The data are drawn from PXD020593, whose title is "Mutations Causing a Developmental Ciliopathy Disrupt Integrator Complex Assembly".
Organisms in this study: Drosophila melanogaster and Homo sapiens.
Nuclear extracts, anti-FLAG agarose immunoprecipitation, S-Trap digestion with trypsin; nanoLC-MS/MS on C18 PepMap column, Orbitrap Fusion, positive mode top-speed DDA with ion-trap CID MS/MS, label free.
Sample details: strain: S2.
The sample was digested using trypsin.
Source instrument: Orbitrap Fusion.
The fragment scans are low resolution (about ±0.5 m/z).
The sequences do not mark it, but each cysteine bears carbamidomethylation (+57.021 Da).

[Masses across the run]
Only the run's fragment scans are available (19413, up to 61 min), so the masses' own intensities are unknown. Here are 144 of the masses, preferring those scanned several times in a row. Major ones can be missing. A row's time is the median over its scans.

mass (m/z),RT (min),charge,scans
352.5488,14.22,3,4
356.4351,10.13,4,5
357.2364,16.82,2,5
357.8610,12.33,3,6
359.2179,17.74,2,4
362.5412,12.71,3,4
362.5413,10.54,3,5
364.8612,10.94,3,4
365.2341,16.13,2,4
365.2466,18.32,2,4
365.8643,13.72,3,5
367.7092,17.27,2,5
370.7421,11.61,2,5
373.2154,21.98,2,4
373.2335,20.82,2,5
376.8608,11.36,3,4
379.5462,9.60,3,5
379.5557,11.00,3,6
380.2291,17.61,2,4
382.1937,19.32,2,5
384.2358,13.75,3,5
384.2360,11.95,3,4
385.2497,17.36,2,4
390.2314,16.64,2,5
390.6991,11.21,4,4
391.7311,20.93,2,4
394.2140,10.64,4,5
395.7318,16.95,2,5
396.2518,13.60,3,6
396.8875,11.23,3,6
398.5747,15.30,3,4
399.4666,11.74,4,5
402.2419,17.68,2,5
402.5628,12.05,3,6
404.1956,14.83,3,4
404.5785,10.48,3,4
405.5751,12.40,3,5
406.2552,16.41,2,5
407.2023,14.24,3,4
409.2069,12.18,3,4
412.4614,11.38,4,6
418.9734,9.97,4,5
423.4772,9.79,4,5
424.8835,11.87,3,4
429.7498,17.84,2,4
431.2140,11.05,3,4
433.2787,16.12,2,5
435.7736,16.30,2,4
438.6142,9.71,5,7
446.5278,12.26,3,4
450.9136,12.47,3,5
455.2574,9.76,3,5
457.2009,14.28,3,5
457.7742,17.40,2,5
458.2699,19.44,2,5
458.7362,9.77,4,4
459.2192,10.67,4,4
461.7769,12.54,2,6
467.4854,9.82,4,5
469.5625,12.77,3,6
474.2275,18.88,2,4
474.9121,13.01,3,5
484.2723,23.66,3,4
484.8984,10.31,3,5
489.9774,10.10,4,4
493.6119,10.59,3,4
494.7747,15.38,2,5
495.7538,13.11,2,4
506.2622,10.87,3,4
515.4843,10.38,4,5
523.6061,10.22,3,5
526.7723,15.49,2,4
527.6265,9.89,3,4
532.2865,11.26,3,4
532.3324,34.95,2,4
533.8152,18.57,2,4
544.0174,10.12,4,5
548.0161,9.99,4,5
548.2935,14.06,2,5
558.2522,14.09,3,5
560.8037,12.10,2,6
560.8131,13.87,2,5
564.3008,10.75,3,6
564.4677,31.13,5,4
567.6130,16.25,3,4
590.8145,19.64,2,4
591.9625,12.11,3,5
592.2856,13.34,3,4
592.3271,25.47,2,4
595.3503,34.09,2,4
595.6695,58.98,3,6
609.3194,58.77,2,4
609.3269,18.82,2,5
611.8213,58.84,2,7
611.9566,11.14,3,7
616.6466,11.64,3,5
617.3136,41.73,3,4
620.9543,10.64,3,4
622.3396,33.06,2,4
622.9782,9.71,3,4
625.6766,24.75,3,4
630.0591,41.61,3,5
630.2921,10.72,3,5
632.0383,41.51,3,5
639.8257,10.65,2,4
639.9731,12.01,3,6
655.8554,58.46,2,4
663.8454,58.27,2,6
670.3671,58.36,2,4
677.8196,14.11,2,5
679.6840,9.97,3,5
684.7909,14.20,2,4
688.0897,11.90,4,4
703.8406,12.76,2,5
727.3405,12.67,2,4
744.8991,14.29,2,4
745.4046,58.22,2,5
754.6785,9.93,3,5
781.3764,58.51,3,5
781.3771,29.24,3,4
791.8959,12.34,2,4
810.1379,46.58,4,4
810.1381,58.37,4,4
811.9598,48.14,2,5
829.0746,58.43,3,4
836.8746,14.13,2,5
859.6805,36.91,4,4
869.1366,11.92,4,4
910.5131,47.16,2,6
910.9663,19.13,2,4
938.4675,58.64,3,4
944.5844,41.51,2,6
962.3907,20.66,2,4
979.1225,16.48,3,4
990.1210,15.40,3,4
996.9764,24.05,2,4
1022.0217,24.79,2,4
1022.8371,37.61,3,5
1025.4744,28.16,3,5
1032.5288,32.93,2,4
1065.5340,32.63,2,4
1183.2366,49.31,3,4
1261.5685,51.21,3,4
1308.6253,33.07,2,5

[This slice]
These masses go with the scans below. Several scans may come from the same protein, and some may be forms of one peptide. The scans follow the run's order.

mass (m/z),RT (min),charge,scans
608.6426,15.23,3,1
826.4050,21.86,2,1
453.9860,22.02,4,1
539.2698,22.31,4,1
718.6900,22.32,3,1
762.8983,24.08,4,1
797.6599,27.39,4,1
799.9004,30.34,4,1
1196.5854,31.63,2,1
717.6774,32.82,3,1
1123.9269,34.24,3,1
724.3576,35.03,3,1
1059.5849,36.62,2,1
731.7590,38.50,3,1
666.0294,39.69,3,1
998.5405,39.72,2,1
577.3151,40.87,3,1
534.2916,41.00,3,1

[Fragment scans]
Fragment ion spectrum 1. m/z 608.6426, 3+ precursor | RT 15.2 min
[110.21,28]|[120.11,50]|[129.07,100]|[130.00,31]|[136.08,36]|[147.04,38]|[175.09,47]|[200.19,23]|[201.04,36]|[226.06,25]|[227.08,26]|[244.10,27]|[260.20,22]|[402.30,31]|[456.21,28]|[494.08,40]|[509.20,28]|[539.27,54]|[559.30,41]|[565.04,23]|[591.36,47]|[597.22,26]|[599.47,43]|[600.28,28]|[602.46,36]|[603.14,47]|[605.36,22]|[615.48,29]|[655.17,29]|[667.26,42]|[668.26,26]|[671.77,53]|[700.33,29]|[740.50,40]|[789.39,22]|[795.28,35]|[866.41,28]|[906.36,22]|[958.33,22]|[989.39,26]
Peptide call: DQTHLYSLAQQHQVR - 0.99
From: Tiggrin (Tig, Q9VMD9)
Identified fragments: y4 at 539.27; y11++ at 671.77; y1 at 175.09; y5 at 667.26; y12++ at 740.50; y12+++ at 494.08; immonium Y at 136.08; y6 at 795.28; y3 at 402.30; y10++ at 615.48; y7 at 866.41; b2 at 244.10; b2-NH3 at 227.08; b2-H2O at 226.06; b8 at 958.33

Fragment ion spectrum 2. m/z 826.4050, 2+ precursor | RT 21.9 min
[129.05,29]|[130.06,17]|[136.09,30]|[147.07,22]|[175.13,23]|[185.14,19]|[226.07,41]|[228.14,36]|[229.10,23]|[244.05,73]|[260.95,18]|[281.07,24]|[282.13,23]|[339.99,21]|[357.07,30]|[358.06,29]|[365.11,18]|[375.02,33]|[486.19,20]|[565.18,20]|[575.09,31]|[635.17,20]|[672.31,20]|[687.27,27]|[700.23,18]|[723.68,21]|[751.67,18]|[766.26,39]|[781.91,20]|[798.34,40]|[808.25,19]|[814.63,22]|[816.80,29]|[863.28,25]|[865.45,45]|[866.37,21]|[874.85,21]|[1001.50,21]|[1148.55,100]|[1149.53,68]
Peptide call: ENMEPSVVGYNSVVK - 0.90
From: Tiggrin (Tig, Q9VMD9)
Identified fragments: y11 at 1148.55; b2 at 244.05; y11 isotope at 1149.53; y8 at 865.45; b2-H2O at 226.07; y7 at 766.26; y2-H2O at 228.14; b3 at 375.02; y11++ at 575.09; immonium Y at 136.09; b3-H2O at 357.07; y1-H2O at 129.05; y1 at 147.07; y8 isotope at 866.37; b4-H2O at 486.19

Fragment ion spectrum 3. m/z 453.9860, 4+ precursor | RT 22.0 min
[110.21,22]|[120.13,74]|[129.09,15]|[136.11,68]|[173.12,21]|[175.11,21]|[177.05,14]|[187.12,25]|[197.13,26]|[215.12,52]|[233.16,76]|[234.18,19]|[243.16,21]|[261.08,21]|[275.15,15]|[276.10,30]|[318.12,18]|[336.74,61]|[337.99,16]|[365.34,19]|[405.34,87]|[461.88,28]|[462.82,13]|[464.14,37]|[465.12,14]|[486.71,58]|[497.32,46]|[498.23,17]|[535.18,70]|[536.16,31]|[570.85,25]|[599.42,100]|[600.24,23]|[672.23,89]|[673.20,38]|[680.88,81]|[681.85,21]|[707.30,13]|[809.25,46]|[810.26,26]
Peptide call: ELLPYGFAIHHAGMTR - 0.99
From: U5 small nuclear ribonucleoprotein 200 kDa helicase (Brr2, Q9VUV9)
Identified fragments: y11++ at 599.42; y6 at 672.23; y7++ at 405.34; y12++ at 680.88; immonium F at 120.13; y5 at 535.18; immonium Y at 136.11; y6++ at 336.74; y13+++ at 486.71; a2 at 215.12; y7 at 809.25; y9++ at 497.32; y4 at 464.14; y5 isotope at 536.16; y2 at 276.10; y8++ at 461.88; y7 isotope at 810.26; y10++ at 570.85; y1 at 175.11; b2 at 243.16; y4 isotope at 465.12

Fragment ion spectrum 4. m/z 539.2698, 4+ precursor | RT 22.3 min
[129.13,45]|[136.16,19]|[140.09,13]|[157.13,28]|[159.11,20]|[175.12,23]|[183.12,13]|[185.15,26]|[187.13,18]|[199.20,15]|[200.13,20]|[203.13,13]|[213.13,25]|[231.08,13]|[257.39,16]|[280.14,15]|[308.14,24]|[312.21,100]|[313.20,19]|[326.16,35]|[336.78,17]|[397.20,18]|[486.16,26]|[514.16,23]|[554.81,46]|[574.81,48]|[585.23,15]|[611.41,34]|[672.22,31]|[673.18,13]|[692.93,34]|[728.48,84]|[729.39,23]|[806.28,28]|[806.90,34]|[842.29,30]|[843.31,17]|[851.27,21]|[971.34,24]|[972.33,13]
Peptide call: ETLAQGVAYLHEGLSASDHR - 0.99
From: U5 small nuclear ribonucleoprotein 200 kDa helicase (Brr2, Q9VUV9)
Identified fragments: y2 at 312.21; y13++ at 728.48; y10++ at 554.81; b3-H2O at 326.16; y11++ at 611.41; y12++ at 692.93; y6 at 672.22; y8 at 842.29; y15++ at 806.28; y9++ or y13+++ at 486.16; y9 at 971.34; y4 at 514.16; y1 at 175.12; b4-H2O at 397.20; y8 isotope at 843.31; y6++ at 336.78; y5 at 585.23; a2 at 203.13; b2 at 231.08; y9 isotope at 972.33; y6 isotope at 673.18

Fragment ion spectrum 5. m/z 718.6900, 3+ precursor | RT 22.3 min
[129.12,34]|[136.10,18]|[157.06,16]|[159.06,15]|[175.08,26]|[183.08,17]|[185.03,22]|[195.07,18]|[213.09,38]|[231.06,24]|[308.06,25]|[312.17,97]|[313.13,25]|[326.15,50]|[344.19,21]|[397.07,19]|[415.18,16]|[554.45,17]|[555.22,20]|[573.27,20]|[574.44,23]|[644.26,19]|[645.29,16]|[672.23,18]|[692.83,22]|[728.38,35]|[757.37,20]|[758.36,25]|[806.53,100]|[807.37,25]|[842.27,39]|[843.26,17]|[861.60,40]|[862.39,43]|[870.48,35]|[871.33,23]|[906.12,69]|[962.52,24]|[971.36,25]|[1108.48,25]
The same neutral mass as scan 4, in a different charge state and at about the same time. The peaks in common include scan 4's y2, y6, y8, y9, y10++, y12++, y13++ and y15++.
Peptide call: ETLAQGVAYLHEGLSASDHR - 0.99
From: U5 small nuclear ribonucleoprotein 200 kDa helicase (Brr2, Q9VUV9)
Identified fragments: y15++ at 806.53; y2 at 312.17; y17++ at 906.12; b3-H2O at 326.15; y16-H2O++ at 861.60; y8 at 842.27; b2-H2O at 213.09; y13++ at 728.38; y16++ at 870.48; y1 at 175.08; y10 at 1108.48; y9 at 971.36; b2 at 231.06; y18++ at 962.52; y12++ at 692.83; b3 at 344.19; y10++ at 555.22; immonium Y at 136.10; y6 at 672.23; y8 isotope at 843.26; b4 at 415.18; y1-H2O or y2++ at 157.06

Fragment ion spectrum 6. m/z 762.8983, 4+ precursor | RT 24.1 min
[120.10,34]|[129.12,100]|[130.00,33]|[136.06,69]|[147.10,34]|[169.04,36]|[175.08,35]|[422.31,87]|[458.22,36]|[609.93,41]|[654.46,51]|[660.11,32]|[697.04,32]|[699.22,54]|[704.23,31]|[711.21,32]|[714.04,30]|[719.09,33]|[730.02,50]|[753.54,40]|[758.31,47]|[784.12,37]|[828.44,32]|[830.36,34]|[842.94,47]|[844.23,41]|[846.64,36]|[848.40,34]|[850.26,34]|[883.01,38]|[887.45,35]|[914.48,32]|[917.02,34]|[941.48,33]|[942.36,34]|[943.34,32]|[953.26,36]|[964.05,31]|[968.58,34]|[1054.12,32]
Peptide call: KGYEEVHVPALKPVPFDANEELQPVDK - 0.90
From: U5 small nuclear ribonucleoprotein 200 kDa helicase (Brr2, Q9VUV9)
Identified fragments: b7++ at 422.31; immonium Y at 136.06; y6 at 699.22; parent-H2O++++ at 758.31; b21+++ at 784.12; y4 at 458.22; b3++ at 175.08; immonium F at 120.10; b8 at 942.36; y1 at 147.10; b18+++ at 660.11; y7 at 828.44; y19++ at 1054.12

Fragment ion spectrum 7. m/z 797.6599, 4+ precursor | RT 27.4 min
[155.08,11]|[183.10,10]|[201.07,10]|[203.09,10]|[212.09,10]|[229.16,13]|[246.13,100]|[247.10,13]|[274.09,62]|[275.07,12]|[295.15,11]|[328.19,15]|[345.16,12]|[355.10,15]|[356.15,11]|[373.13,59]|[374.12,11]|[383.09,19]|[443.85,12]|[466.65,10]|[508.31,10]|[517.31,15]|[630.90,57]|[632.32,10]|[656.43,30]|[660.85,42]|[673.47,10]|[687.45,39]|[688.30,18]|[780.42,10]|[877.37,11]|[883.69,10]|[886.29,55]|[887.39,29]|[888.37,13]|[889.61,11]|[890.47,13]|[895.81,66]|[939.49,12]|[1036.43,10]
Peptide call: CIVMPPQWGTHQTINLPNTLPTHQYLK - 0.90
From: Pre-mRNA-processing-splicing factor 8 (Prp8, A1Z8U0)
Identified fragments: a2 at 246.13; y23+++ at 895.81; b2 at 274.09; b3 at 373.13; y7 at 886.29; y11++ at 656.43; y7 isotope at 887.39; b3-H2O at 355.10; y7++ at 443.85; a3 at 345.16; y15++ at 877.37; b3 isotope at 374.12; y3++ at 212.09; y17+++ at 673.47

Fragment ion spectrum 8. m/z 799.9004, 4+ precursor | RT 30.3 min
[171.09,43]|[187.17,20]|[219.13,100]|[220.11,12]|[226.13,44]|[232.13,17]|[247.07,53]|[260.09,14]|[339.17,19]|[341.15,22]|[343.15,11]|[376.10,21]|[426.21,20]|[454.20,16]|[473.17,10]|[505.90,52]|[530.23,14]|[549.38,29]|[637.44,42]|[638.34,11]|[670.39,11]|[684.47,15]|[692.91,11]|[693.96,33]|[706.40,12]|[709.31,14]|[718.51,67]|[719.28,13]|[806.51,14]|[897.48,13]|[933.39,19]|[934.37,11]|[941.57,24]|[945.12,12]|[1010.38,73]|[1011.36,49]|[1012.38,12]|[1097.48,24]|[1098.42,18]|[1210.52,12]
Peptide call: DMEPLGWIHTQPNELPQLSPQDITTHAK - 0.90
From: Pre-mRNA-processing-splicing factor 8 (Prp8, A1Z8U0)
Identified fragments: a2 at 219.13; y9 at 1010.38; y13++ at 718.51; b2 at 247.07; y9++ at 505.90; y9 isotope at 1011.36; y10++ at 549.38; y10 at 1097.48; b3 at 376.10; y10 isotope at 1098.42; y17++ at 945.12; y11 at 1210.52; y6 at 670.39; b4 at 473.17

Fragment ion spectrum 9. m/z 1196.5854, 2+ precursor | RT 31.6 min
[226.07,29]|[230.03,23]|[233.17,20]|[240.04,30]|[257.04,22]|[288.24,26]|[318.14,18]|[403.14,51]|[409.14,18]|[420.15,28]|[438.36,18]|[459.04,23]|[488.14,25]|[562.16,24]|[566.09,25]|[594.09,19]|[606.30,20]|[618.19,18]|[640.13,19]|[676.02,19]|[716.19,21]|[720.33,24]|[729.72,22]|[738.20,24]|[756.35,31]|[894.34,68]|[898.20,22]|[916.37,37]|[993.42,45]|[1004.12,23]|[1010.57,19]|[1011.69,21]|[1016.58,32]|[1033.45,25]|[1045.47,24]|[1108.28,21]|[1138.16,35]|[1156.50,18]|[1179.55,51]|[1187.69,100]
Peptide call: QQYFGGSQMSVADVGVYSSLIR - 0.90
From: Probable aminoacyl tRNA synthase complex-interacting multifunctional protein 2 (AIMP2, Q9VUR3)
Identified fragments: parent-H2O++ at 1187.69; y8 at 894.34; b3-NH3 at 403.14; y11 at 1179.55; y9 at 993.42; b2-NH3 at 240.04; b3 at 420.15; y2 at 288.24; y4 at 488.14; y6 at 738.20; y6-H2O at 720.33; b2 at 257.04; y10 at 1108.28; b5-H2O at 606.30; y12++ at 640.13

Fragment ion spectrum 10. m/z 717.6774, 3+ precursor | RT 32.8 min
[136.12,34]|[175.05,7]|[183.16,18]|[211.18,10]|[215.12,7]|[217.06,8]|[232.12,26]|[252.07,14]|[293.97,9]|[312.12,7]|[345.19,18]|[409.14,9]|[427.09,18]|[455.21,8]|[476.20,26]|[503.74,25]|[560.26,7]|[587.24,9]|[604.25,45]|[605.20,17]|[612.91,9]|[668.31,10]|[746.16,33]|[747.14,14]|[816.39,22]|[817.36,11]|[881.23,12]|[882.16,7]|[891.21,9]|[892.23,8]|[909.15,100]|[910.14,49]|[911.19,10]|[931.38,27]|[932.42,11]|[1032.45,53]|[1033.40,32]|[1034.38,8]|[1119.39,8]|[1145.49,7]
Peptide call: NHSYEDYPITDVLQMIGR - 0.99
From: U5 small nuclear ribonucleoprotein 200 kDa helicase (Brr2, Q9VUV9)
Identified fragments: b7 at 909.15; y9 at 1032.45; b7 isotope at 910.14; y5 at 604.25; immonium Y at 136.12; b6 at 746.16; y9 isotope at 1033.40; y8 at 931.38; y4 at 476.20; y2 at 232.12; b8++ at 503.74; y7 at 816.39; y3 at 345.19; y5 isotope at 605.20; b6 isotope at 747.14; b2 at 252.07; a7 at 881.23; y7 isotope at 817.36; y8 isotope at 932.42; b11++ at 668.31; b7-H2O at 891.21; y11-H2O++ at 612.91; y5-NH3 at 587.24; y7++ at 409.14; b7++ at 455.21; b9 at 1119.39; y1 at 175.05; y2-NH3 at 215.12; y10 at 1145.49; b9++ at 560.26

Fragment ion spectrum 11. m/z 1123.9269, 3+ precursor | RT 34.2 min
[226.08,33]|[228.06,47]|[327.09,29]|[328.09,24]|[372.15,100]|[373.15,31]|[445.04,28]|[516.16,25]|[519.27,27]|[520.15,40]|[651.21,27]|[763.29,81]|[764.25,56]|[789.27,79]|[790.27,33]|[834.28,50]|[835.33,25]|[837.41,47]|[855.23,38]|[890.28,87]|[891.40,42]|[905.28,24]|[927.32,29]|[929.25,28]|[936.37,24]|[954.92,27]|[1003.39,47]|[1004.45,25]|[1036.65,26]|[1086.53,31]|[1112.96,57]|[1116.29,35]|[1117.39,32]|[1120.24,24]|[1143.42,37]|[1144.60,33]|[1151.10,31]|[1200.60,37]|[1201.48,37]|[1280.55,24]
Peptide call: INSGSTVNVVVQLEREDEVTGPVIAPFFPQK - 0.90
From: U5 small nuclear ribonucleoprotein 200 kDa helicase (Brr2, Q9VUV9)
Identified fragments: y3 or b4 at 372.15; y6 at 763.29; y7 at 834.28; b2 at 228.06; y10 at 1143.42; y11 at 1200.60; y10 isotope at 1144.60; y19++ at 1086.53; y20++ at 1151.10; y4 at 519.27; y12++ at 651.21; y7 isotope at 835.33

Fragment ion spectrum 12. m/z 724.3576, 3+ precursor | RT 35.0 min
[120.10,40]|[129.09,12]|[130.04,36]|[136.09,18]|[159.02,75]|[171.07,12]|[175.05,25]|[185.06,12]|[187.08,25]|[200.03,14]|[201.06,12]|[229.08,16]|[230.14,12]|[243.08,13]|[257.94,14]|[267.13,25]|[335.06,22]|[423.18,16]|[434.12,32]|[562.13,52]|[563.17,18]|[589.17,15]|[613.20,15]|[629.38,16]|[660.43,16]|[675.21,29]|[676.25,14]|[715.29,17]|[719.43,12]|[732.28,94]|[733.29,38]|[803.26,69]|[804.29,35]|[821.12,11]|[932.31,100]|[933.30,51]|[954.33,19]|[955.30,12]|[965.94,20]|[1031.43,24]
Peptide call: FFQTTTLDWVEAGLQVCR - 0.99
From: Pre-mRNA-processing-splicing factor 8 (Prp8, A1Z8U0)
Identified fragments: y8 at 932.31; y6 at 732.28; immonium W at 159.02; y7 at 803.26; y4 at 562.13; y8 isotope at 933.30; immonium F at 120.10; y6 isotope at 733.29; y7 isotope at 804.29; y3 at 434.12; y5 at 675.21; y1 at 175.05; a2 at 267.13; y9 at 1031.43; y2 at 335.06; b8 at 954.33; y4 isotope at 563.17; y6-NH3 at 715.29; b3 at 423.18; y5 isotope at 676.25; b8 isotope at 955.30

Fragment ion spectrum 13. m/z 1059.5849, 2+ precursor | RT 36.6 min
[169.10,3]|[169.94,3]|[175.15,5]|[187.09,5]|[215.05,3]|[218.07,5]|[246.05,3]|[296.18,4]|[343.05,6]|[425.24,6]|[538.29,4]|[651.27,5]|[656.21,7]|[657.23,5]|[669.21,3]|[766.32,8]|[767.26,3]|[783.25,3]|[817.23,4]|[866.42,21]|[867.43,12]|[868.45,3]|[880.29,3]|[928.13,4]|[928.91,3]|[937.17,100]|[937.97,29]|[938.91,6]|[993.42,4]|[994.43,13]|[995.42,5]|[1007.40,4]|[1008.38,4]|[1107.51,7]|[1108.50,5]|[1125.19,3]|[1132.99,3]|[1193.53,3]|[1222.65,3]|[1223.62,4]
Peptide call: NMPPTELLDLQPLPISALR - 0.99
From: U5 small nuclear ribonucleoprotein 200 kDa helicase (Brr2, Q9VUV9)
Identified fragments: y17++ at 937.17; y8 at 866.42; y9 at 994.43; y8 isotope at 867.43; b7-NH3 at 766.32; y10 at 1107.51; y6 at 656.21; b3 at 343.05; a2 at 218.07; y9 isotope at 995.42; y10 isotope at 1108.50; b2 at 246.05; y11 at 1222.65; b7 at 783.25; b7-NH3 isotope at 767.26

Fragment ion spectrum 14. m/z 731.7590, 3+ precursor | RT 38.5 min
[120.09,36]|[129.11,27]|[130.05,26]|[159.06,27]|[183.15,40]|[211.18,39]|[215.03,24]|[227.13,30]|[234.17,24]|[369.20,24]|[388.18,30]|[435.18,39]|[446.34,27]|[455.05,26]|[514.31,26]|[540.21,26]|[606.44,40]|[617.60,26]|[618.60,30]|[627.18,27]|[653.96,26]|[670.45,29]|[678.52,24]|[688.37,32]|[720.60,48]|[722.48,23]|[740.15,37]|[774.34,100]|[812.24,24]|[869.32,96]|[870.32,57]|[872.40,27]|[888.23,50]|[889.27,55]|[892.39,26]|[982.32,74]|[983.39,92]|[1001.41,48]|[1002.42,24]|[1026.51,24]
Peptide call: ELREVIELPLLNPELFLR - 0.99
From: LP16188p (Rpt4-RA, C1C3F8)
Identified fragments: y6 at 774.34; b7 at 869.32; y8-H2O at 983.39; b8 at 982.32; b7 isotope at 870.32; y7 at 888.23; y8 at 1001.41; y10++ at 606.44; y3 at 435.18; b6 at 740.15; immonium F at 120.09; b5 at 627.18; b9++ at 540.21; y8 isotope at 1002.42; a2 at 215.03

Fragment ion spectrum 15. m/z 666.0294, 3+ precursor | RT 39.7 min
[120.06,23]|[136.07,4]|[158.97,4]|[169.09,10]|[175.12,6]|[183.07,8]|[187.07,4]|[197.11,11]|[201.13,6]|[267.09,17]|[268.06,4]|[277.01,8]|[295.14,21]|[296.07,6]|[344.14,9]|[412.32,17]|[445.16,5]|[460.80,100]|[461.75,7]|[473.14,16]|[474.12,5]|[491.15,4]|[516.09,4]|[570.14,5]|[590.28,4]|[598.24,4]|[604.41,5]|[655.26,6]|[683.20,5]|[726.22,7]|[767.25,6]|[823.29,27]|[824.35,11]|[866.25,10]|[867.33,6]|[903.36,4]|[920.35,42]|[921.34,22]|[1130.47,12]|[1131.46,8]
Peptide call: FFVPVFEPLPPQYFLR - 0.95
From: U5 small nuclear ribonucleoprotein 200 kDa helicase (Brr2, Q9VUV9) (or a close relative)
Identified fragments: y7++ at 460.80; y7 at 920.35; y6 at 823.29; immonium F at 120.06; y7 isotope at 921.34; b2 at 295.14; a2 at 267.09; y6++ at 412.32; b4-H2O or b8-H2O++ at 473.14; y9 at 1130.47; y6 isotope at 824.35; b7 at 866.25; y9 isotope at 1131.46; b2-H2O at 277.01; y5 at 726.22; y1 at 175.12; b7 isotope at 867.33; immonium Y at 136.07; y4 at 598.24; y7-NH3 at 903.36; b5 at 590.28; b4 at 491.15

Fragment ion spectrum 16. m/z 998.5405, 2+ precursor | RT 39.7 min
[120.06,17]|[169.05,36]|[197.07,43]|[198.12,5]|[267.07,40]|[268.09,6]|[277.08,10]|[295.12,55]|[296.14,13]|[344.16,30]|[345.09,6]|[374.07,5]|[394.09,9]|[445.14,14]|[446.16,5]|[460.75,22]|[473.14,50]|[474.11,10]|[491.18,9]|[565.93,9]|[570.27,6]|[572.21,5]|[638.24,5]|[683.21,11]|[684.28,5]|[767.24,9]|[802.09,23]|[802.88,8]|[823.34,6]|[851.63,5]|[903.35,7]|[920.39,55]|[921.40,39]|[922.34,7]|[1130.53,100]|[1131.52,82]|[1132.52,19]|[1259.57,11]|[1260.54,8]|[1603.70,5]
The same neutral mass as scan 15, at another charge and at about the same time. Recurring here: that scan's b2, b4, y6, y7 and y9.
Peptide call: FFVPVFEPLPPQYFLR - 0.85 / none of these - 0.15
From: U5 small nuclear ribonucleoprotein 200 kDa helicase (Brr2, Q9VUV9) (or a close relative)
Identified fragments: y9 at 1130.53; y9 isotope at 1131.52; y7 at 920.39; b2 at 295.12; b4-H2O at 473.14; a2 at 267.07; y7 isotope at 921.40; y13++ at 802.09; y10 at 1259.57; b2-H2O at 277.08; b4-H2O isotope at 474.11; y9++ at 565.93; b3 at 394.09; b4 at 491.18; y10 isotope at 1260.54; y7-NH3 at 903.35; y6 at 823.34; b5-H2O at 572.21; y14++ at 851.63

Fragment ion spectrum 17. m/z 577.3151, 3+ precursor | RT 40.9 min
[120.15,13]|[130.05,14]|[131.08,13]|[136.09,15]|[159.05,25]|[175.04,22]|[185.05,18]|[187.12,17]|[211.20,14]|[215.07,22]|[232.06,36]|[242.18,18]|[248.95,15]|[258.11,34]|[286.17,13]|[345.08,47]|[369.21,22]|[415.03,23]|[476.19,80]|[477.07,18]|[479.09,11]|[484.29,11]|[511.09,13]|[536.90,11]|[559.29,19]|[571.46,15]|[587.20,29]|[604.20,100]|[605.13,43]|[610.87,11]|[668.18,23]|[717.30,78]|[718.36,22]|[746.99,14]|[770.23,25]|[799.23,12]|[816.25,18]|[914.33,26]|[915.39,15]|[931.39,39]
Peptide call: WVELSALDVLQMLGR - 0.99
From: U5 small nuclear ribonucleoprotein 200 kDa helicase (Brr2, Q9VUV9)
Identified fragments: y5 at 604.20; y4 at 476.19; y6 at 717.30; y3 at 345.08; y5 isotope at 605.13; y8 at 931.39; y2 at 232.06; a2 at 258.11; y5-NH3 or a5 at 587.20; b8 at 914.33; immonium W at 159.05; b6-H2O at 668.18; b3 at 415.03; y1 at 175.04; y6 isotope at 718.36; y4 isotope at 477.07; y7 at 816.25; parent-H2O+++ at 571.46; b8 isotope at 915.39; b2 at 286.17; b7 at 799.23

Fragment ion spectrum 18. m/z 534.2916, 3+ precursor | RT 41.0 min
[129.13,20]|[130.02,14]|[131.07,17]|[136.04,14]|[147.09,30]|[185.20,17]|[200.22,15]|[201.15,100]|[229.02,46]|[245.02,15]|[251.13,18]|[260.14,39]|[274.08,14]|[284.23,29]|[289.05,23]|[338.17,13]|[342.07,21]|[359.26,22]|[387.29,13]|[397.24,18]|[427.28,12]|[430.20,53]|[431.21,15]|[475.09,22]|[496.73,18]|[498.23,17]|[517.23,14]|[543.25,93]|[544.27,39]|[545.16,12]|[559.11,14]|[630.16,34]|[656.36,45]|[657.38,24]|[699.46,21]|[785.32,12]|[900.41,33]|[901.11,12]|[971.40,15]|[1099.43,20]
Peptide call: DILCGAADEILAVLK - 0.99
From: U5 small nuclear ribonucleoprotein 200 kDa helicase (Brr2, Q9VUV9)
Identified fragments: a2 at 201.15; y5 at 543.25; y4 at 430.20; b2 at 229.02; y6 at 656.36; y2 at 260.14; y5 isotope at 544.27; b6 at 630.16; y8 at 900.41; y1 at 147.09; y6 isotope at 657.38; y3 at 359.26; b3 at 342.07; y11 at 1099.43; y9 at 971.40; y4 isotope at 431.21; b5 at 559.11; y7 at 785.32

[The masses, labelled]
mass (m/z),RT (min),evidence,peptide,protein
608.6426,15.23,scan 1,DQTHLYSLAQQHQVR,Tig
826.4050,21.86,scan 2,ENMEPSVVGYNSVVK,Tig
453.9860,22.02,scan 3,ELLPYGFAIHHAGMTR,Brr2
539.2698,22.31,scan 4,ETLAQGVAYLHEGLSASDHR,Brr2
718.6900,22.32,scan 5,ETLAQGVAYLHEGLSASDHR,Brr2
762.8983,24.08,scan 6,KGYEEVHVPALKPVPFDANEELQPVDK,Brr2
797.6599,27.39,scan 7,CIVMPPQWGTHQTINLPNTLPTHQYLK,Prp8
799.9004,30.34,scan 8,DMEPLGWIHTQPNELPQLSPQDITTHAK,Prp8
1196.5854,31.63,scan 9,QQYFGGSQMSVADVGVYSSLIR,AIMP2
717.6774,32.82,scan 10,NHSYEDYPITDVLQMIGR,Brr2
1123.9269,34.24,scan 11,INSGSTVNVVVQLEREDEVTGPVIAPFFPQK,Brr2
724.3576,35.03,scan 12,FFQTTTLDWVEAGLQVCR,Prp8
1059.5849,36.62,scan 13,NMPPTELLDLQPLPISALR,Brr2
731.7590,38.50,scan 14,ELREVIELPLLNPELFLR,Rpt4-RA
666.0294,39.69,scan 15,FFVPVFEPLPPQYFLR,Brr2 (or a close relative)
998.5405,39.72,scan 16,FFVPVFEPLPPQYFLR,Brr2 (or a close relative)
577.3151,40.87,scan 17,WVELSALDVLQMLGR,Brr2
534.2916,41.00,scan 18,DILCGAADEILAVLK,Brr2

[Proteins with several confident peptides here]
- Scans 1 and 2: 2 peptides of Tiggrin (Tig, Q9VMD9). These scans cover residues 238-252 and 885-899 of its 2188 residues.
- Scans 3, 4, 5, 6, 10, 11, 13, 15, 16, 17 and 18: 9 peptides of U5 small nuclear ribonucleoprotein 200 kDa helicase (Brr2, Q9VUV9). These scans cover residues 130-144, 440-466, 776-791, 841-855, 1254-1269, 1295-1313, 1610-1629, 1672-1689 and 2033-2063 of its 2142 residues. 1 of the peptides could also come from a close relative.
- Scans 7, 8 and 12: 3 peptides of Pre-mRNA-processing-splicing factor 8 (Prp8, A1Z8U0). These scans cover residues 541-558 and 2204-2258 of its 2396 residues.